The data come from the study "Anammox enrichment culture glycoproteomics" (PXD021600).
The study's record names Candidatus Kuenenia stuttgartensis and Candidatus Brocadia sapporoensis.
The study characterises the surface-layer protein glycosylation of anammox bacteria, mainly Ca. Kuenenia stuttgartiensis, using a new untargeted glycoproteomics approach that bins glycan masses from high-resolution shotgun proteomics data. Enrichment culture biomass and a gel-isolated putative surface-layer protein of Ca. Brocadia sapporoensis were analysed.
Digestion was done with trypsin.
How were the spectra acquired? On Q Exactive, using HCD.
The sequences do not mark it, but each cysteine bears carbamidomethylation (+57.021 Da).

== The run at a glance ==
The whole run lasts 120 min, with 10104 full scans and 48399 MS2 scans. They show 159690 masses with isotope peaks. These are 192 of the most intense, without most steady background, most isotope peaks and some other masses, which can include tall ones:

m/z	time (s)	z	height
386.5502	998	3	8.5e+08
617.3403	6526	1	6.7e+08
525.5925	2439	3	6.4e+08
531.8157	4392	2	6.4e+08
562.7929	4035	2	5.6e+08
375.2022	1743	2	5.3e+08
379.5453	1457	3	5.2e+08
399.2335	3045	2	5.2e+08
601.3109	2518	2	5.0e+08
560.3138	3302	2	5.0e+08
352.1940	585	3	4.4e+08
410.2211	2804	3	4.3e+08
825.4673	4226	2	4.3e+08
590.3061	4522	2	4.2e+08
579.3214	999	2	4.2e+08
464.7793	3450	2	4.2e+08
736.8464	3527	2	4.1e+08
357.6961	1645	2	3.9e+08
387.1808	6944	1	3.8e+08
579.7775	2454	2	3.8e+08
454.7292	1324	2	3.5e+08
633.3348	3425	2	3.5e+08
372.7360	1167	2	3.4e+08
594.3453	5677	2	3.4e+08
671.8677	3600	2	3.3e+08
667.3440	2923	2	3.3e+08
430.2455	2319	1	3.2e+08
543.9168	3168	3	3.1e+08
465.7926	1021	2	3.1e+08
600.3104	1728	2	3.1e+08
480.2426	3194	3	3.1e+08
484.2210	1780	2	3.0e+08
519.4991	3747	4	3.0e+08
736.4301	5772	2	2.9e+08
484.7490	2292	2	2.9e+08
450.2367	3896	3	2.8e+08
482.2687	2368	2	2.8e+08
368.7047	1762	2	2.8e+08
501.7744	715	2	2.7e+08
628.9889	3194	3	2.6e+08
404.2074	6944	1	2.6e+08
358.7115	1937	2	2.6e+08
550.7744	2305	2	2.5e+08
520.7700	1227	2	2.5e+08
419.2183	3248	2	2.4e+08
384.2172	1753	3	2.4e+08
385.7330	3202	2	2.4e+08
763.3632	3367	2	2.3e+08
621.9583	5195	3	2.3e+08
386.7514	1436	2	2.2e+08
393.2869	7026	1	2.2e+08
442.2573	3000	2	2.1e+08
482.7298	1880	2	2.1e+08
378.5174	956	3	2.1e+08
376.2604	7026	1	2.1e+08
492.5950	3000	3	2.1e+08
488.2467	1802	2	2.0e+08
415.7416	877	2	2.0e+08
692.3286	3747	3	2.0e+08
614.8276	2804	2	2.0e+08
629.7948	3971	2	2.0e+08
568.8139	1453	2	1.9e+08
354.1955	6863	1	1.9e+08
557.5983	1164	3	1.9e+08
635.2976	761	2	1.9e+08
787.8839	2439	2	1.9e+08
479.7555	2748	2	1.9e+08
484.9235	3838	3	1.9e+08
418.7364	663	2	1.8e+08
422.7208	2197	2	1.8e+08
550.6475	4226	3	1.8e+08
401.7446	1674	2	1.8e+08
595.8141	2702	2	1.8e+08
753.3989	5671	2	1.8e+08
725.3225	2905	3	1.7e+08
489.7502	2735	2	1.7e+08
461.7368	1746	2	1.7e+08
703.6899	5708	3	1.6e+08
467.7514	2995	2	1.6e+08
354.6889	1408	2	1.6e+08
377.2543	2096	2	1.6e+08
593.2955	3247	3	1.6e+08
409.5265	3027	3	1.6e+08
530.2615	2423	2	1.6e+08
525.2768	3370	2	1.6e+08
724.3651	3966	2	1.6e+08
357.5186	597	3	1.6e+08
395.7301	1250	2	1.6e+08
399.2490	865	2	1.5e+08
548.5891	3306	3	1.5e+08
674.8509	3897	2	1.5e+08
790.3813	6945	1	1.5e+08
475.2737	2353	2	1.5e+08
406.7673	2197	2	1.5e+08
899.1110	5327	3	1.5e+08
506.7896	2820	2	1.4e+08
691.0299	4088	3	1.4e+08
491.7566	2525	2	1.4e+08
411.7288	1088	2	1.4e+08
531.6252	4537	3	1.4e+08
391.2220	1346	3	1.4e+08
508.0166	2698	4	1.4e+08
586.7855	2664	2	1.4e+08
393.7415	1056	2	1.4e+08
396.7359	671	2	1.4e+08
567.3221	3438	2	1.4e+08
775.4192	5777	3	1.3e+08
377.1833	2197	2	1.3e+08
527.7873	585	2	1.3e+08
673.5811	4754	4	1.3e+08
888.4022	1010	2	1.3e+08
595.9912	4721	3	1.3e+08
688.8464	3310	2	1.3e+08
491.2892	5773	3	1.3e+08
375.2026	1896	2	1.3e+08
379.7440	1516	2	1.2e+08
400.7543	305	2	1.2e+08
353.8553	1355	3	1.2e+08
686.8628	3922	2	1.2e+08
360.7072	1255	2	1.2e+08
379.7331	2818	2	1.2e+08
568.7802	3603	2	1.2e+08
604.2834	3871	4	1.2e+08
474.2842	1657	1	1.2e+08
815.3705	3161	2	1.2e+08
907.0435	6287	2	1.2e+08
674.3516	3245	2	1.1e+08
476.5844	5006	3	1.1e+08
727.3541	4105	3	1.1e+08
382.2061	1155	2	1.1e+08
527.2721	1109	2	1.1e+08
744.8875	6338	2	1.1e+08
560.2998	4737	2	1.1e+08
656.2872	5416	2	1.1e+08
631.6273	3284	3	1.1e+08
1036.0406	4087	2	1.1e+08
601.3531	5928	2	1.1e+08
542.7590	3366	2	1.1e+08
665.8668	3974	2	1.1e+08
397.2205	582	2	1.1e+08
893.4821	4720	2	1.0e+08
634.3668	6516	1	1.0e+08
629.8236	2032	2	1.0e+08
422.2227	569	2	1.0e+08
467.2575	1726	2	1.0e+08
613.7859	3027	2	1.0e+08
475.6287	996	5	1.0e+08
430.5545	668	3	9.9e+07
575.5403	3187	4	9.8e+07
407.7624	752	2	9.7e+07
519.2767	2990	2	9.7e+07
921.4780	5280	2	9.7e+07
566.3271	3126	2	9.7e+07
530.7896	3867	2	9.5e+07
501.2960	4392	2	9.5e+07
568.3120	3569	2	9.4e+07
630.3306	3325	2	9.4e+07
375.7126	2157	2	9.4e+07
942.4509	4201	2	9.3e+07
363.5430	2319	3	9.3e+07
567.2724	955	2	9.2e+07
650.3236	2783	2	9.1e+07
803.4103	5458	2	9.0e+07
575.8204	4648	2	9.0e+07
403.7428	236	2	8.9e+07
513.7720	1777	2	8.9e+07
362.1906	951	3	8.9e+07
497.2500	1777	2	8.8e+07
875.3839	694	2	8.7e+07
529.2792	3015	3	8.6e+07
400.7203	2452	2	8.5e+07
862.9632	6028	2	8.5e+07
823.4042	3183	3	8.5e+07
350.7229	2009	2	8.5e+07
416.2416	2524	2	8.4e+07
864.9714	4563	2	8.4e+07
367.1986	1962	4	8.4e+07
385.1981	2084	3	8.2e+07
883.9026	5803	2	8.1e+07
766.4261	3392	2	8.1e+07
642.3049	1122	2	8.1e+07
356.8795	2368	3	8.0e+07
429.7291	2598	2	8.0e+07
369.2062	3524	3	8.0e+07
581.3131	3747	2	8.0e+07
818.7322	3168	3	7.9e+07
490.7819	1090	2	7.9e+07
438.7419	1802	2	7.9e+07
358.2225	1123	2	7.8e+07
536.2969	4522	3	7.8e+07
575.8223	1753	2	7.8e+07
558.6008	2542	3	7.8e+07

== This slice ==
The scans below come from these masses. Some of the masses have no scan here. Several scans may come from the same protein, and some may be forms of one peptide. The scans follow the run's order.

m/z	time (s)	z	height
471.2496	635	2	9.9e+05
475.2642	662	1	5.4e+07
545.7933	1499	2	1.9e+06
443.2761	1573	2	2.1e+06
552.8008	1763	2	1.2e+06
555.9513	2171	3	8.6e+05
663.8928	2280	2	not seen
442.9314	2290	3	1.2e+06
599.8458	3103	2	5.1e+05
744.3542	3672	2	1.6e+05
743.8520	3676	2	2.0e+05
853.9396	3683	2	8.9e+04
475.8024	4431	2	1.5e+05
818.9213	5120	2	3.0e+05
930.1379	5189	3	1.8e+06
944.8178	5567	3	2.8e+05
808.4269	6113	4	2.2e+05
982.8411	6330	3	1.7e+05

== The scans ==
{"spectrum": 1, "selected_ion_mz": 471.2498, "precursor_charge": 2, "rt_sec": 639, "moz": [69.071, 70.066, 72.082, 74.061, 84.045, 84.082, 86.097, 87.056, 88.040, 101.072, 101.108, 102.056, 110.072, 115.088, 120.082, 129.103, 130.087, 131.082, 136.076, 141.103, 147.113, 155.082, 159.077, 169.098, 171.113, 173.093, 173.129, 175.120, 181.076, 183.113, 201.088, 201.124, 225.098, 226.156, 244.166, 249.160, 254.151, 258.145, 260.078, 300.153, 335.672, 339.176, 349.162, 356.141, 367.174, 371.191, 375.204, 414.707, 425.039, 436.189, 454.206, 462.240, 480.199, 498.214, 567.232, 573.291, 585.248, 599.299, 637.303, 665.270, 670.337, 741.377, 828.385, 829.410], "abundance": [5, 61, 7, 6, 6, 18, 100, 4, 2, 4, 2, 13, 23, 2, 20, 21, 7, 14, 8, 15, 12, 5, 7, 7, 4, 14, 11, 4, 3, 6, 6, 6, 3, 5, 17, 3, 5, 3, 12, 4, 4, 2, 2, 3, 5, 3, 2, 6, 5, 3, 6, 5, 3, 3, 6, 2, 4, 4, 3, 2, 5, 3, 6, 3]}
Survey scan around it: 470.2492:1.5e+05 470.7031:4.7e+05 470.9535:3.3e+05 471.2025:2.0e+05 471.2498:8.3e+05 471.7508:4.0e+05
Assignment: ISAAHSMPK
Estimated confidence: almost certain
Protein: Large ribosomal subunit protein uL16 (rplP, A0A2C9CHS5, Kuenenia stuttgartiensis)
Peak labels: imm P 70.066, imm K-17 84.082, imm L/I 86.097, imm K 101.108, imm H 110.072, y1-18 129.103, y1-17 130.087, int(SA-28) 131.082, y1 147.113, int(SA) 159.077, a2 173.129, b2-18 183.113, b2 201.124, int(HS) 225.098, y2-18 226.156, y2 244.166, b3-18 254.151, y5^2+ 300.153, y6^2+ 335.672, int(HSM) 356.141, int(SAAH) 367.174, y7^2+ 371.191, y3 375.204, y8^2+ 414.707, y4 462.240, y5 599.299, y6 670.337, y7 741.377

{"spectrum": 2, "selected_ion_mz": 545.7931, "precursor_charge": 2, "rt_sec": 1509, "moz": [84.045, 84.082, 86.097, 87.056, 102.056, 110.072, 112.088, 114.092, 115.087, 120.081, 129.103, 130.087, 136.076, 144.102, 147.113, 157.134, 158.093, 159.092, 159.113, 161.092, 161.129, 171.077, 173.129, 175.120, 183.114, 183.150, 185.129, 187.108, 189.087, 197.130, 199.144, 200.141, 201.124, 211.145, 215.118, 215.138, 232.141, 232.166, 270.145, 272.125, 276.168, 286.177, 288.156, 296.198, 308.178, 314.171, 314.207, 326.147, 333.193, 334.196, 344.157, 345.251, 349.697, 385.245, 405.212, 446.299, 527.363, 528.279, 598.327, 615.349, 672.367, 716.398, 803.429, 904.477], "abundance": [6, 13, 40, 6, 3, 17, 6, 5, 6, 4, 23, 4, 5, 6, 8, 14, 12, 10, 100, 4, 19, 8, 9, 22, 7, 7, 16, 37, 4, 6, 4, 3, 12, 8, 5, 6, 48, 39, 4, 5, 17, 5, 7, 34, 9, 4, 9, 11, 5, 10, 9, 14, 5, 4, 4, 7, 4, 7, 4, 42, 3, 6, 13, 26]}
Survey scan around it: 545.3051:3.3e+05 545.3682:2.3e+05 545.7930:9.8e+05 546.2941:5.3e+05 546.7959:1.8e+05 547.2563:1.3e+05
Assignment: SVTSTPIETR
Estimated confidence: almost certain
Protein: Large ribosomal subunit protein uL16 (rplP, A0A2C9CHS5, Kuenenia stuttgartiensis)
Peak labels: imm E-18 84.045, imm L/I 86.097, imm E 102.056, imm R-17 112.088, y1-17 158.093, a2 159.113, int(TS-28) 161.092, int(TS-18) 171.077, int(VT-28) 173.129, y1 175.120, int(VT-18) 183.114, int(PI-28) 183.150, b2 187.108, int(TS) 189.087, int(VT) 201.124, int(PI) 211.145, b3-18 270.145, y2 276.168, b3 288.156, y5^2+ 308.178, y6-18^2+ 349.697, y3 405.212, y5-17 598.327, y5 615.349, y6 716.398, y7 803.429, y8 904.477

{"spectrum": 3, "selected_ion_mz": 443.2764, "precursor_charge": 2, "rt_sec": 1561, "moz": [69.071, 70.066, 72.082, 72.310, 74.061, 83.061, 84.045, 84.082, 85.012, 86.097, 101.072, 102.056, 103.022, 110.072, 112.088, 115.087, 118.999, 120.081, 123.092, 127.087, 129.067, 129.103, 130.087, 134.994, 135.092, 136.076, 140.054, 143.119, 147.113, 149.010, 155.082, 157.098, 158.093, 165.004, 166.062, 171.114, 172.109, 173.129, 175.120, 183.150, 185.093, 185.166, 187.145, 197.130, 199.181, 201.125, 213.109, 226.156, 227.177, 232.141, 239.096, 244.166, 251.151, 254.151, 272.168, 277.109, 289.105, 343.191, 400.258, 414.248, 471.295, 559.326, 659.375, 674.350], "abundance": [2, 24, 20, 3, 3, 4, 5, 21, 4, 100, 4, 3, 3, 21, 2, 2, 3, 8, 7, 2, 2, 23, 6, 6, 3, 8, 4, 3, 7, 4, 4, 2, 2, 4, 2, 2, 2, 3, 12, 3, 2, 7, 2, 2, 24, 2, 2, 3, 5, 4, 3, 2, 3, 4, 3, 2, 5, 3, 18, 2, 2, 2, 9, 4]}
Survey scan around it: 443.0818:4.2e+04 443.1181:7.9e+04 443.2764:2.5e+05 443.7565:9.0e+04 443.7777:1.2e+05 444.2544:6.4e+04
Assignment: LLSTAPGVK
Estimated confidence: almost certain
Protein: Aspartate-semialdehyde dehydrogenase (asd, Q1Q2L9, Kuenenia stuttgartiensis)
Peak labels: imm P 70.066, imm V 72.082, imm T 74.061, imm K-17 84.082, imm L/I 86.097, int(PG-28) 127.087, y1-18 129.103, y1-17 130.087, y1 147.113, int(PG) 155.082, int(GV) 157.098, int(LS-28) 173.129, a2 199.181, int(LS) 201.125, b2 227.177, int(PGV) 254.151, y4 400.258, y5 471.295, y7 659.375

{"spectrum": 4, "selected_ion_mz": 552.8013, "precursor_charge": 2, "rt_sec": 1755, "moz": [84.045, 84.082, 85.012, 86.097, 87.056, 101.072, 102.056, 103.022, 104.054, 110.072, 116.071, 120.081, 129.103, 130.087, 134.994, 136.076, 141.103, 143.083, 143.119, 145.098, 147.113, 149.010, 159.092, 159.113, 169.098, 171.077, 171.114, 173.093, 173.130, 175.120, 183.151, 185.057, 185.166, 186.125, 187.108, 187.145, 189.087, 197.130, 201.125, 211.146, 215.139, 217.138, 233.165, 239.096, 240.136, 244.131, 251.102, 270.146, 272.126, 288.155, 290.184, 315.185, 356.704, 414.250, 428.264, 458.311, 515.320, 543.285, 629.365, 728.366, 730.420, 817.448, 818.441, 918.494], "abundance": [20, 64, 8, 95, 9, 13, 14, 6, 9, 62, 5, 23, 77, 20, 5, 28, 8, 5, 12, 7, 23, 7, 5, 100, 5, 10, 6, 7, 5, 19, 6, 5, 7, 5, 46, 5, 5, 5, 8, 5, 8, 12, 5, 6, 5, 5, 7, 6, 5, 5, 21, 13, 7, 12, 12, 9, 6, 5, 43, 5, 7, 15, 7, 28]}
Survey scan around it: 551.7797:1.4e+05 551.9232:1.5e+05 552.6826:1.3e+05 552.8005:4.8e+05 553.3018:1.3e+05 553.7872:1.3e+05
Assignment: SVTSTPIE[Methyl]TR
Estimated confidence: about even
Competing matches: SVTSTPIETR[Methyl] - less likely
Same sequence; the site is what is uncertain.
Protein: Large ribosomal subunit protein uL16 (rplP, A0A2C9CHS5, Kuenenia stuttgartiensis), if the peptide is right
Peak labels (first sequence): imm L/I 86.097, a2 159.113, b2-18 169.098, y1 175.120, b2 187.108, b3-18 270.146, b3 288.155, y5^2+ 315.185, y6-18^2+ 356.704, y5 629.365, y6 730.420, y7 817.448, y8 918.494

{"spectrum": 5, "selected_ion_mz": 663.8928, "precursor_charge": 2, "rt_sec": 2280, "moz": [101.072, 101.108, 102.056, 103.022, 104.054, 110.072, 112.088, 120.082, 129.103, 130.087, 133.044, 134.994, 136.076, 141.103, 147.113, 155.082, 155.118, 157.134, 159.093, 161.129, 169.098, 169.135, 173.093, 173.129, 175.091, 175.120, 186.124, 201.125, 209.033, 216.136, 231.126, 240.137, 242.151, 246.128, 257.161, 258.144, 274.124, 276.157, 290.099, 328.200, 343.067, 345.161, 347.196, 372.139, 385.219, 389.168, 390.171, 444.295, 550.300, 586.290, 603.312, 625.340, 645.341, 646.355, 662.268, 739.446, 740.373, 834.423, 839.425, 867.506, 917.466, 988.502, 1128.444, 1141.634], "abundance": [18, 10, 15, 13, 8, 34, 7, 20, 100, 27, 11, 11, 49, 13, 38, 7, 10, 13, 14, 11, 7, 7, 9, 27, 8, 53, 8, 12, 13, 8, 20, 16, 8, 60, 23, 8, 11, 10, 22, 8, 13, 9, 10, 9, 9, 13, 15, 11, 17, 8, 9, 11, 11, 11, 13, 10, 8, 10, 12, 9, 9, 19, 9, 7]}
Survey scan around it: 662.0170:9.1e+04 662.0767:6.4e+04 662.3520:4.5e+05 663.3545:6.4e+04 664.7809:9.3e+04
Assignment: KGAALNAIQIAEK
Estimated confidence: almost certain
Protein: Aspartate-semialdehyde dehydrogenase (asd, Q1Q2L9, Kuenenia stuttgartiensis)
Peak labels: imm Q 101.072, a1 101.108, imm E 102.056, y1-18 129.103, y1-17 130.087, y1 147.113, b2-17 169.098, b2 186.124, b3-17 240.137, b3 257.161, y2-18 258.144, y2 276.157, b4 328.200, y3 347.196, b8 739.446, b9 867.506

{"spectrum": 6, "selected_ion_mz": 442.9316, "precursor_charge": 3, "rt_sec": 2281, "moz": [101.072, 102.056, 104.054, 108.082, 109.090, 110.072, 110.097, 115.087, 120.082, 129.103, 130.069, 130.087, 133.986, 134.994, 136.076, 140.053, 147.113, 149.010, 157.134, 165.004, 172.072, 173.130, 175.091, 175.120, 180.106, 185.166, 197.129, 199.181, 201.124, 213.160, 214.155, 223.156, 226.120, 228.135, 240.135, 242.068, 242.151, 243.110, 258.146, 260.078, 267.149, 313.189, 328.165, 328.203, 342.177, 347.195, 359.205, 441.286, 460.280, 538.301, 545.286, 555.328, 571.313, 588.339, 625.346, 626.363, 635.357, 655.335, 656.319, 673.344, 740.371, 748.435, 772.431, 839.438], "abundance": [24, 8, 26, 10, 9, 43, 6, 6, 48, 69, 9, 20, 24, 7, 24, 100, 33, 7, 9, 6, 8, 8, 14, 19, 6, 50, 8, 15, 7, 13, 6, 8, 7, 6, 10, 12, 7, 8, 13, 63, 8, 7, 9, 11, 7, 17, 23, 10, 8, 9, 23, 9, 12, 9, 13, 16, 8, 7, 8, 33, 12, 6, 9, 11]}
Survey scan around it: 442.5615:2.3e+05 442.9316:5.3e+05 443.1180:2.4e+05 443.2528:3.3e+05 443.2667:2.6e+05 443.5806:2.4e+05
Same neutral mass as scan 5, at another charge and at about the same time. The peaks in common include scan 5's b4, y1 and y3.
Assignment: KGAALNAIQIAEK
Estimated confidence: almost certain
Protein: Aspartate-semialdehyde dehydrogenase (asd, Q1Q2L9, Kuenenia stuttgartiensis)
Peak labels: imm Q 101.072, imm E 102.056, b3-18^2+ 120.082, y1-18 129.103, y2-17^2+ 130.069, y1-17 130.087, y1 147.113, b3-17 240.135, y2-18 258.146, b4 328.203, y3 347.195, b5 441.286, y4 460.280, b6-17 538.301, b6 555.328, y5-17 571.313, y5 588.339, b7 626.363

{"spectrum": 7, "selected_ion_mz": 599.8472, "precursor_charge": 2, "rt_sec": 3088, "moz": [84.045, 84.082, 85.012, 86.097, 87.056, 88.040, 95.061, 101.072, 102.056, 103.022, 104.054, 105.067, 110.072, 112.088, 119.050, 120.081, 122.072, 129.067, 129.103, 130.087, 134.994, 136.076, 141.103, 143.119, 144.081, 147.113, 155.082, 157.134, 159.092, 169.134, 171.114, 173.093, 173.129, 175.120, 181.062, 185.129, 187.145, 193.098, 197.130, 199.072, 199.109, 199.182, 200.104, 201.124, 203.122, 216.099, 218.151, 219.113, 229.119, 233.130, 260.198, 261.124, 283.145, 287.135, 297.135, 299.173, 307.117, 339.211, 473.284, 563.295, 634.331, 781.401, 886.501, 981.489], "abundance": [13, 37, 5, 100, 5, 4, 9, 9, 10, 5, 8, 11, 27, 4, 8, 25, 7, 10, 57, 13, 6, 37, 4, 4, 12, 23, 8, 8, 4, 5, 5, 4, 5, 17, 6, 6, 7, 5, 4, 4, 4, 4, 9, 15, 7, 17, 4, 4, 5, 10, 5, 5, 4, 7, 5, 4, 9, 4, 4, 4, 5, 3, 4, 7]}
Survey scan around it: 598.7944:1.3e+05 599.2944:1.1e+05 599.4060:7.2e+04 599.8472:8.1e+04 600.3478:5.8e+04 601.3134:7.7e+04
Relative to scan 5, the neutral mass is about 128.09 Da lighter. Recurring here: scan 5's y1. Shifted by that mass: scan 5's b3 to 129.067 (b2 here), b4 to 200.104 (b3 here).
Assignment: GAALNAIQIAEK
Estimated confidence: highly likely
Protein: Aspartate-semialdehyde dehydrogenase (asd, Q1Q2L9, Kuenenia stuttgartiensis)
Peak labels: imm E-18 84.045, imm K-17 84.082, imm L/I 86.097, imm N 87.056, a2 101.072, imm E 102.056, b2 129.067, y1-18 129.103, y1-17 130.087, y1 147.113, b3 200.104, int(ALN) 299.173, y8 886.501

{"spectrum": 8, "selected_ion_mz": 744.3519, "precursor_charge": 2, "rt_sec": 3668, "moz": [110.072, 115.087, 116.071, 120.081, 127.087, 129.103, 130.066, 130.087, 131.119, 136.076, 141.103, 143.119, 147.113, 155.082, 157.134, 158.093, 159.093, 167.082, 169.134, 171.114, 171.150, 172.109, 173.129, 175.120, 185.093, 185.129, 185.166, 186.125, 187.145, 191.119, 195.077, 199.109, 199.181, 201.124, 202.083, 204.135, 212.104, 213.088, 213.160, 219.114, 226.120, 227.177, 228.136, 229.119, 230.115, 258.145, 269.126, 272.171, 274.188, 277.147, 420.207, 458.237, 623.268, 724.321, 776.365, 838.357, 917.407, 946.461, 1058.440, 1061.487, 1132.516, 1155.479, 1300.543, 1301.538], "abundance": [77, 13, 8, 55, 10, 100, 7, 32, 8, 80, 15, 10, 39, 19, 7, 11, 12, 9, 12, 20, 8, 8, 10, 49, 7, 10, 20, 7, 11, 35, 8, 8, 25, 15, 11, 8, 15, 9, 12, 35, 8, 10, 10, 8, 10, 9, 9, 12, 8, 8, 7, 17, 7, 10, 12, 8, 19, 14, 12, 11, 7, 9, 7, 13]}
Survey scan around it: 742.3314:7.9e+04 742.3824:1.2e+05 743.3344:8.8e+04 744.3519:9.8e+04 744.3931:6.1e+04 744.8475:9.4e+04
Assignment: AFLPNGYTSEEMK isolated at M+1
Estimated confidence: almost certain
Protein: Aspartate-semialdehyde dehydrogenase (asd, Q1Q2L9, Kuenenia stuttgartiensis)
Peak labels: imm F 120.081, y1-18 129.103, y1-17 130.087, imm Y 136.076, y1 147.113, a2 191.119, b2 219.114, int(PNG) 269.126, y5 623.268, y6 724.321, y9 1058.440, y10 1155.479

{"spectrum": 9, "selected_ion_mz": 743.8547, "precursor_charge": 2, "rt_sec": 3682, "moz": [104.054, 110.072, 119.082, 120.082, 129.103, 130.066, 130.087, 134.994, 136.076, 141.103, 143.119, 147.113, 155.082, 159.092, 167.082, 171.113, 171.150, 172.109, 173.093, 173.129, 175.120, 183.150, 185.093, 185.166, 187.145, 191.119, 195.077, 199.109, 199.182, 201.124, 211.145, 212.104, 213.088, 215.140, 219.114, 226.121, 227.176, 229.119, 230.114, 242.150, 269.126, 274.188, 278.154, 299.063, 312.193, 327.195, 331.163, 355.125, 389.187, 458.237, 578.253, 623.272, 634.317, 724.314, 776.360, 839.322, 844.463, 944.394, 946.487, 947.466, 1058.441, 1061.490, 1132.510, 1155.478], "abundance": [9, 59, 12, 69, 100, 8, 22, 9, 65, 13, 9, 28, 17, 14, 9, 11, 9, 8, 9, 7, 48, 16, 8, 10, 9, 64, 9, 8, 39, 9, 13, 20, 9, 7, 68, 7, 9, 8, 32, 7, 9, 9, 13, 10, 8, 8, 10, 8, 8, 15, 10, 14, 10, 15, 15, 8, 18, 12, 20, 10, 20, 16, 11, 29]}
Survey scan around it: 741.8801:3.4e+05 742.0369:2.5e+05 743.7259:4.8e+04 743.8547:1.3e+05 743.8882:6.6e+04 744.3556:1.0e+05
Assignment: AFLPNGYTSEEMK
Estimated confidence: almost certain
Protein: Aspartate-semialdehyde dehydrogenase (asd, Q1Q2L9, Kuenenia stuttgartiensis)
Peak labels: imm M 104.054, imm F 120.082, y1-18 129.103, y1-17 130.087, imm Y 136.076, y1 147.113, a2 191.119, b2 219.114, int(PNG) 269.126, y2 278.154, y3-18 389.187, y10^2+ 578.253, y5 623.272, y6 724.314, y8 944.394, y9 1058.441, y10 1155.478

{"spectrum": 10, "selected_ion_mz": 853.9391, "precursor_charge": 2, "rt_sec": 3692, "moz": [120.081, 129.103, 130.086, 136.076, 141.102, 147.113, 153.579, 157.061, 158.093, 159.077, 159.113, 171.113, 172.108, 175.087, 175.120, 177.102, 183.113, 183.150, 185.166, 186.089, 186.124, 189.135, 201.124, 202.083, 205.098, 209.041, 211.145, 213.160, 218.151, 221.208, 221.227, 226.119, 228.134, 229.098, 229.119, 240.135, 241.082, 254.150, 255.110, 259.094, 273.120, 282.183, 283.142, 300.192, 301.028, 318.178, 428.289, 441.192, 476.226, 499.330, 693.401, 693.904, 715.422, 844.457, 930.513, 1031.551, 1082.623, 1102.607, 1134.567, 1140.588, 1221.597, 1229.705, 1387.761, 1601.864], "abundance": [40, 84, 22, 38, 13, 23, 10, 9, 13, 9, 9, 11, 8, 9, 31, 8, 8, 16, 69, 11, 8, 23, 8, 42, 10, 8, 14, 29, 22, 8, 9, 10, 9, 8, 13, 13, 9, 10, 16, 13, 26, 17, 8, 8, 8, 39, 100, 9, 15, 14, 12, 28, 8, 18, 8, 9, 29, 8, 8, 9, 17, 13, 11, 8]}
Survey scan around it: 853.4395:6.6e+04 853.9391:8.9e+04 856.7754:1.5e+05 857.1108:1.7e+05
Assignment: no confident match

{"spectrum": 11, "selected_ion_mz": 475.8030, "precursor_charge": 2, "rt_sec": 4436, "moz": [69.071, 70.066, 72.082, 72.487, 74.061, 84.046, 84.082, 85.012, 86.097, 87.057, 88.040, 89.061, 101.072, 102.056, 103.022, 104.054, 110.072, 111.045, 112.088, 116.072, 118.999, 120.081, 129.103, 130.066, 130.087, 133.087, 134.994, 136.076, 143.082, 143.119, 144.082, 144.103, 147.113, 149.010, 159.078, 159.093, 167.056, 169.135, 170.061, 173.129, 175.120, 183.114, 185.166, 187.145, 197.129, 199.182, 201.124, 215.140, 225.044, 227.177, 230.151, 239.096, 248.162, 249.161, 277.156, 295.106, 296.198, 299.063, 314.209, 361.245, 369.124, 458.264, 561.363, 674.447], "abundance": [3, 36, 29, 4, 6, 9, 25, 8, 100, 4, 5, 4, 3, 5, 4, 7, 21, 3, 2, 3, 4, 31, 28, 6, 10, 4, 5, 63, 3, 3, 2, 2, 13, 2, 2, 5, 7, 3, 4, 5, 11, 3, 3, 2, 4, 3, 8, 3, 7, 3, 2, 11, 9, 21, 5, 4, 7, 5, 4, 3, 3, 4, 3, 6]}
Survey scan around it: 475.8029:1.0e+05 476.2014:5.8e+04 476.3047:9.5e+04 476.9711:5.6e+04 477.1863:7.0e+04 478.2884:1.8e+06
Assignment: YLLSILTK
Estimated confidence: more likely than not
Protein: Hypothetical FAD oxidoreductase protein (KsCSTR_28830, Q1Q5X9, Kuenenia stuttgartiensis), if the peptide is right
Peak labels: imm T 74.061, imm K-17 84.082, imm L/I 86.097, y1-18 129.103, y1-17 130.087, imm Y 136.076, y1 147.113, y2-18 230.151, y2 248.162, a2 249.161, b2 277.156, int(LLS-18) 296.198, int(LLS) 314.209, y3 361.245, y5 561.363, y6 674.447

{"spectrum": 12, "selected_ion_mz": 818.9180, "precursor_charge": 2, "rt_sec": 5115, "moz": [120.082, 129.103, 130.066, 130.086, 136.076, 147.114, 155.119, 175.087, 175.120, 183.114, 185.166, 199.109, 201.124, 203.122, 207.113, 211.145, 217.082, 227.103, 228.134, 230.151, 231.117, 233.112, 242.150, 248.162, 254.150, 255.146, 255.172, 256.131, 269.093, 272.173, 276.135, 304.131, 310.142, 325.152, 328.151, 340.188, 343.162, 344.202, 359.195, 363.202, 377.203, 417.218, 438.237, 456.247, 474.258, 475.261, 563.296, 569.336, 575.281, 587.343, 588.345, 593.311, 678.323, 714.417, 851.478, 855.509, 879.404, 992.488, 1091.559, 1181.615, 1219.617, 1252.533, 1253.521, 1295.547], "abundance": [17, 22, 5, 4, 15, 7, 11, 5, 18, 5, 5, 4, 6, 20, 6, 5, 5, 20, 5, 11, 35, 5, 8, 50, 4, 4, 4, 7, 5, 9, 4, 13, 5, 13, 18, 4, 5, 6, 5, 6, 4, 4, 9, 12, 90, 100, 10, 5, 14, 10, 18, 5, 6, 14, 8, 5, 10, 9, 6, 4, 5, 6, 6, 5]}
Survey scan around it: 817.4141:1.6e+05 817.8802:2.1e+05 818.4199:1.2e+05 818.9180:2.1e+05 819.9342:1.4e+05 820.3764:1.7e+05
Assignment: unknown

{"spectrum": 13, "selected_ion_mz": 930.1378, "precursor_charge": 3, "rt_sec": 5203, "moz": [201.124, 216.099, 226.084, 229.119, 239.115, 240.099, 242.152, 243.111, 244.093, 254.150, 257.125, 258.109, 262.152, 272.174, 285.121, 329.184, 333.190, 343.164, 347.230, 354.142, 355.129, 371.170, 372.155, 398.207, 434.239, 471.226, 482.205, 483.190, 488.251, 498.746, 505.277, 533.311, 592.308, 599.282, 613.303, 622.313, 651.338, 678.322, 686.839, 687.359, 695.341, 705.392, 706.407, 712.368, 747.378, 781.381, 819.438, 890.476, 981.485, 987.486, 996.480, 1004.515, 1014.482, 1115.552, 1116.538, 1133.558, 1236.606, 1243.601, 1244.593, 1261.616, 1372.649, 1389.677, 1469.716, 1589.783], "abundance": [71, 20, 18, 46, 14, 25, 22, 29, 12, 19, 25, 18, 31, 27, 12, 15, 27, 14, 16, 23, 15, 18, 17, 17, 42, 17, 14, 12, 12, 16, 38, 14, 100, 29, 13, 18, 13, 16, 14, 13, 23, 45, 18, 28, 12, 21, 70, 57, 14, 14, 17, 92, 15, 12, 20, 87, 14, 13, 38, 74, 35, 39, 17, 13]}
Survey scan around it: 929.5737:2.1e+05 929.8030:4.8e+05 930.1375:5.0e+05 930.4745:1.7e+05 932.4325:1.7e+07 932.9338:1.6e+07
Assignment: not identified

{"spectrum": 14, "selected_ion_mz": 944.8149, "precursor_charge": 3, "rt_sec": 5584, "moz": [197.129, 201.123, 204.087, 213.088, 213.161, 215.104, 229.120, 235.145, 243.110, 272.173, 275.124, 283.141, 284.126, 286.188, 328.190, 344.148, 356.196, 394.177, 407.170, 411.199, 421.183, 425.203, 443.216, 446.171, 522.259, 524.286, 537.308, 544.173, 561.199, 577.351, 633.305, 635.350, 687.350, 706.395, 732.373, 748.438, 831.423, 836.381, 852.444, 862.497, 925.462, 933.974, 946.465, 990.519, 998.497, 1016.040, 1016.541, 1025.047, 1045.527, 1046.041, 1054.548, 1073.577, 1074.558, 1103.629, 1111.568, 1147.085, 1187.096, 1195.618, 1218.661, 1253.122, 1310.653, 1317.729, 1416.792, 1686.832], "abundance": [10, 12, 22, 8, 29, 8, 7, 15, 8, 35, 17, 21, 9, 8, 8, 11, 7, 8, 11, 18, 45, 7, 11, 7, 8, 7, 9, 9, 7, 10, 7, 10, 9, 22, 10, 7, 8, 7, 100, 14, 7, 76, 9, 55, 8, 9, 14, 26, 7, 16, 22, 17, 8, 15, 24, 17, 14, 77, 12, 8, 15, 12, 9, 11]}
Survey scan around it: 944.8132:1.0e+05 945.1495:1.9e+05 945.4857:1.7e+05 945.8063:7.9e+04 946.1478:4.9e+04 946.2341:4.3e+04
Assignment: VIDDPANQLYPLASETAGRDEVFVGR
Estimated confidence: highly likely
Protein: Aspartate-semialdehyde dehydrogenase (asd, Q1Q2L9, Kuenenia stuttgartiensis)
Peak labels: int(ID-28) 201.123, int(DP) 213.088, b2 213.161, int(ID) 229.120, int(NQ) 243.110, int(PAN) 283.141, int(DPA) 284.126, b3 328.190, int(IDD) 344.148, int(NQL) 356.196, int(PANQ) 411.199, b4-18 425.203, b4 443.216, b5-18 522.259, int(PANQL) 524.286, y5 577.351, int(PANQLY) 687.350, y6 706.395, b8-17 836.381, y16^2+ 852.444, y17-17^2+ 925.462, y17^2+ 933.974, y18^2+ 990.519, y9-18 1016.541, y19-17^2+ 1046.041, y19^2+ 1054.548, y20^2+ 1111.568, y21^2+ 1147.085, y22-17^2+ 1187.096, y22^2+ 1195.618, y23^2+ 1253.122, y24^2+ 1310.653

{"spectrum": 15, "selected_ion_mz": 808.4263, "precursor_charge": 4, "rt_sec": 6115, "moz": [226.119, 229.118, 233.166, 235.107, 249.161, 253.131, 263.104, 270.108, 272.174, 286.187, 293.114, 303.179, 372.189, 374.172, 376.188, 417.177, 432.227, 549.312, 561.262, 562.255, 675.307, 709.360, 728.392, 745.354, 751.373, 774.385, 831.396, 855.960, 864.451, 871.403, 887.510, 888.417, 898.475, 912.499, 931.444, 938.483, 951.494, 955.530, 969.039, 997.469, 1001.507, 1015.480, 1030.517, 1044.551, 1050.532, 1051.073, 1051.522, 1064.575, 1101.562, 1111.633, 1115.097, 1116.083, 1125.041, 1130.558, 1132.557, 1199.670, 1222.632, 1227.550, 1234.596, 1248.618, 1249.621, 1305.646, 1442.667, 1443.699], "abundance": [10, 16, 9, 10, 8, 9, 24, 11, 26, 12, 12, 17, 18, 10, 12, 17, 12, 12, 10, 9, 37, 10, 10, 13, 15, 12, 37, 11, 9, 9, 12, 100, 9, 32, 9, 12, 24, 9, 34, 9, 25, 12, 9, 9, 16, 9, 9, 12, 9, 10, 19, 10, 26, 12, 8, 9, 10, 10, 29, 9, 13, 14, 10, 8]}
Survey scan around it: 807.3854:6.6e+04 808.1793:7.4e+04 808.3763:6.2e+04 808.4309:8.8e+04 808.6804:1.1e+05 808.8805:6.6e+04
Assignment: GKGEPEFWVAVVRPGTILYEIGGVNEEGAR isolated at M+1
Estimated confidence: almost certain
Protein: Large ribosomal subunit protein uL16 (rplP, A0A2C9CHS5, Kuenenia stuttgartiensis)
Peak labels: b3-17 226.119, int(YE) 293.114, y3 303.179, b4 372.189, int(PEF) 374.172, y4 432.227, y5 561.262, y6 675.307, b13^2+ 728.392, b7 745.354, y14-18^2+ 751.373, y7 774.385, y8 831.396, b16^2+ 855.960, y9-17 871.403, y9 888.417, b17^2+ 912.499, b8 931.444, b18^2+ 969.039, y10 1001.507, b9 1030.517, b10 1101.562, b20^2+ 1115.097, y11 1130.558

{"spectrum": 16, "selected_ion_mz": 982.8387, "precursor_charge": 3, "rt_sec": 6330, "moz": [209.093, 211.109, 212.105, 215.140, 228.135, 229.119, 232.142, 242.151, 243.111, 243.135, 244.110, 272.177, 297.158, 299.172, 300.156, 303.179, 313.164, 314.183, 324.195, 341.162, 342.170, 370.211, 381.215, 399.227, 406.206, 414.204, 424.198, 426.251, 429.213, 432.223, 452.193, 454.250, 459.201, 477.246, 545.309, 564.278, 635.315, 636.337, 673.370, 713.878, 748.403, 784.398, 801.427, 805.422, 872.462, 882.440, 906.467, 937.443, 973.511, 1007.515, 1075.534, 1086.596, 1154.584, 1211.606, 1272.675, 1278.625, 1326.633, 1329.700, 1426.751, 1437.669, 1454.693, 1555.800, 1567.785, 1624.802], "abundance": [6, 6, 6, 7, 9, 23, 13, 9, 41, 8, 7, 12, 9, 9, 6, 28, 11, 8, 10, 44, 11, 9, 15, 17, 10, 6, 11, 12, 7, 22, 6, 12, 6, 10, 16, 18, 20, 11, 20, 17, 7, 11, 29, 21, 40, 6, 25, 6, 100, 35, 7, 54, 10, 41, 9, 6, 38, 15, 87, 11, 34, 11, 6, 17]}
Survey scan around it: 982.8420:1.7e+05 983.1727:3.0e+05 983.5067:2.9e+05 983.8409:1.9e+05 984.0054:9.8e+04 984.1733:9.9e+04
Assignment: GNAVSFGEFGLQALEPGWITAQQIEAGR
Estimated confidence: almost certain
Protein: Large ribosomal subunit protein uL16 (rplP, A0A2C9CHS5, Kuenenia stuttgartiensis)
Peak labels: int(IT) 215.140, y2 232.142, int(LQ) 242.151, b3 243.111, int(LE) 243.135, int(GW) 244.110, int(GLQ) 299.172, y3 303.179, int(PGW) 341.162, int(QQI) 370.211, b5 429.213, y4 432.223, int(PGWI) 454.250, y5 545.309, y6 673.370, y13^2+ 713.878, y7-17 784.398, y7 801.427, y8 872.462, y9 973.511, y10 1086.596, y11 1272.675, b13 1278.625, y12 1329.700, y13 1426.751, y14 1555.800
Probably co-isolated: EVIGLQDGFTTGLASAGSSR, charge 2, m/z 983.50; its peaks: b2 229.119, b4 399.227, y4 406.206, y5 477.246, y6 564.278, y7 635.315, y8 748.403, y9 805.422, y10 906.467, y11 1007.515, y12 1154.584, y13 1211.606, y14 1326.633, y15 1454.693, y16 1567.785, y17 1624.802

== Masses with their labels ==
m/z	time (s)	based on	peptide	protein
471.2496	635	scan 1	ISAAHSMPK	rplP
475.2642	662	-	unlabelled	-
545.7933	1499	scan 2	SVTSTPIETR	rplP
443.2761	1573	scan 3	LLSTAPGVK	asd
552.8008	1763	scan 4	SVTSTPIE[Methyl]TR (only a guess)	rplP, if the peptide is right
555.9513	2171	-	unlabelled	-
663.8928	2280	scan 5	KGAALNAIQIAEK	asd
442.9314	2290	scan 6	KGAALNAIQIAEK	asd
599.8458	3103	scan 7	GAALNAIQIAEK	asd
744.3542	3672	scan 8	AFLPNGYTSEEMK isolated at M+1	asd
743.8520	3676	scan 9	AFLPNGYTSEEMK	asd
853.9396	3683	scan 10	unlabelled	-
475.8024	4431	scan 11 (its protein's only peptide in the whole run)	YLLSILTK (uncertain)	Hypothetical FAD oxidoreductase protein (Q1Q5X9), if the peptide is right (rests on one peptide)
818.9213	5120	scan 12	unlabelled	-
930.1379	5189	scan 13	unlabelled	-
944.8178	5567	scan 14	VIDDPANQLYPLASETAGRDEVFVGR	asd
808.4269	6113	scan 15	GKGEPEFWVAVVRPGTILYEIGGVNEEGAR isolated at M+1	rplP
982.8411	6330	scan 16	GNAVSFGEFGLQALEPGWITAQQIEAGR	rplP

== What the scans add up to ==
- Scans 1, 2, 15 and 16: 4 peptides of Large ribosomal subunit protein uL16 (rplP, A0A2C9CHS5, Kuenenia stuttgartiensis). These scans cover residues 25-61, 74-83 and 87-116 of its 139 residues. Scan 4 may belong here too.
- Scans 3, 5, 6, 7, 8, 9 and 14: 5 peptides of Aspartate-semialdehyde dehydrogenase (asd, Q1Q2L9, Kuenenia stuttgartiensis). These scans cover residues 215-227, 276-310 and 332-344 of its 346 residues.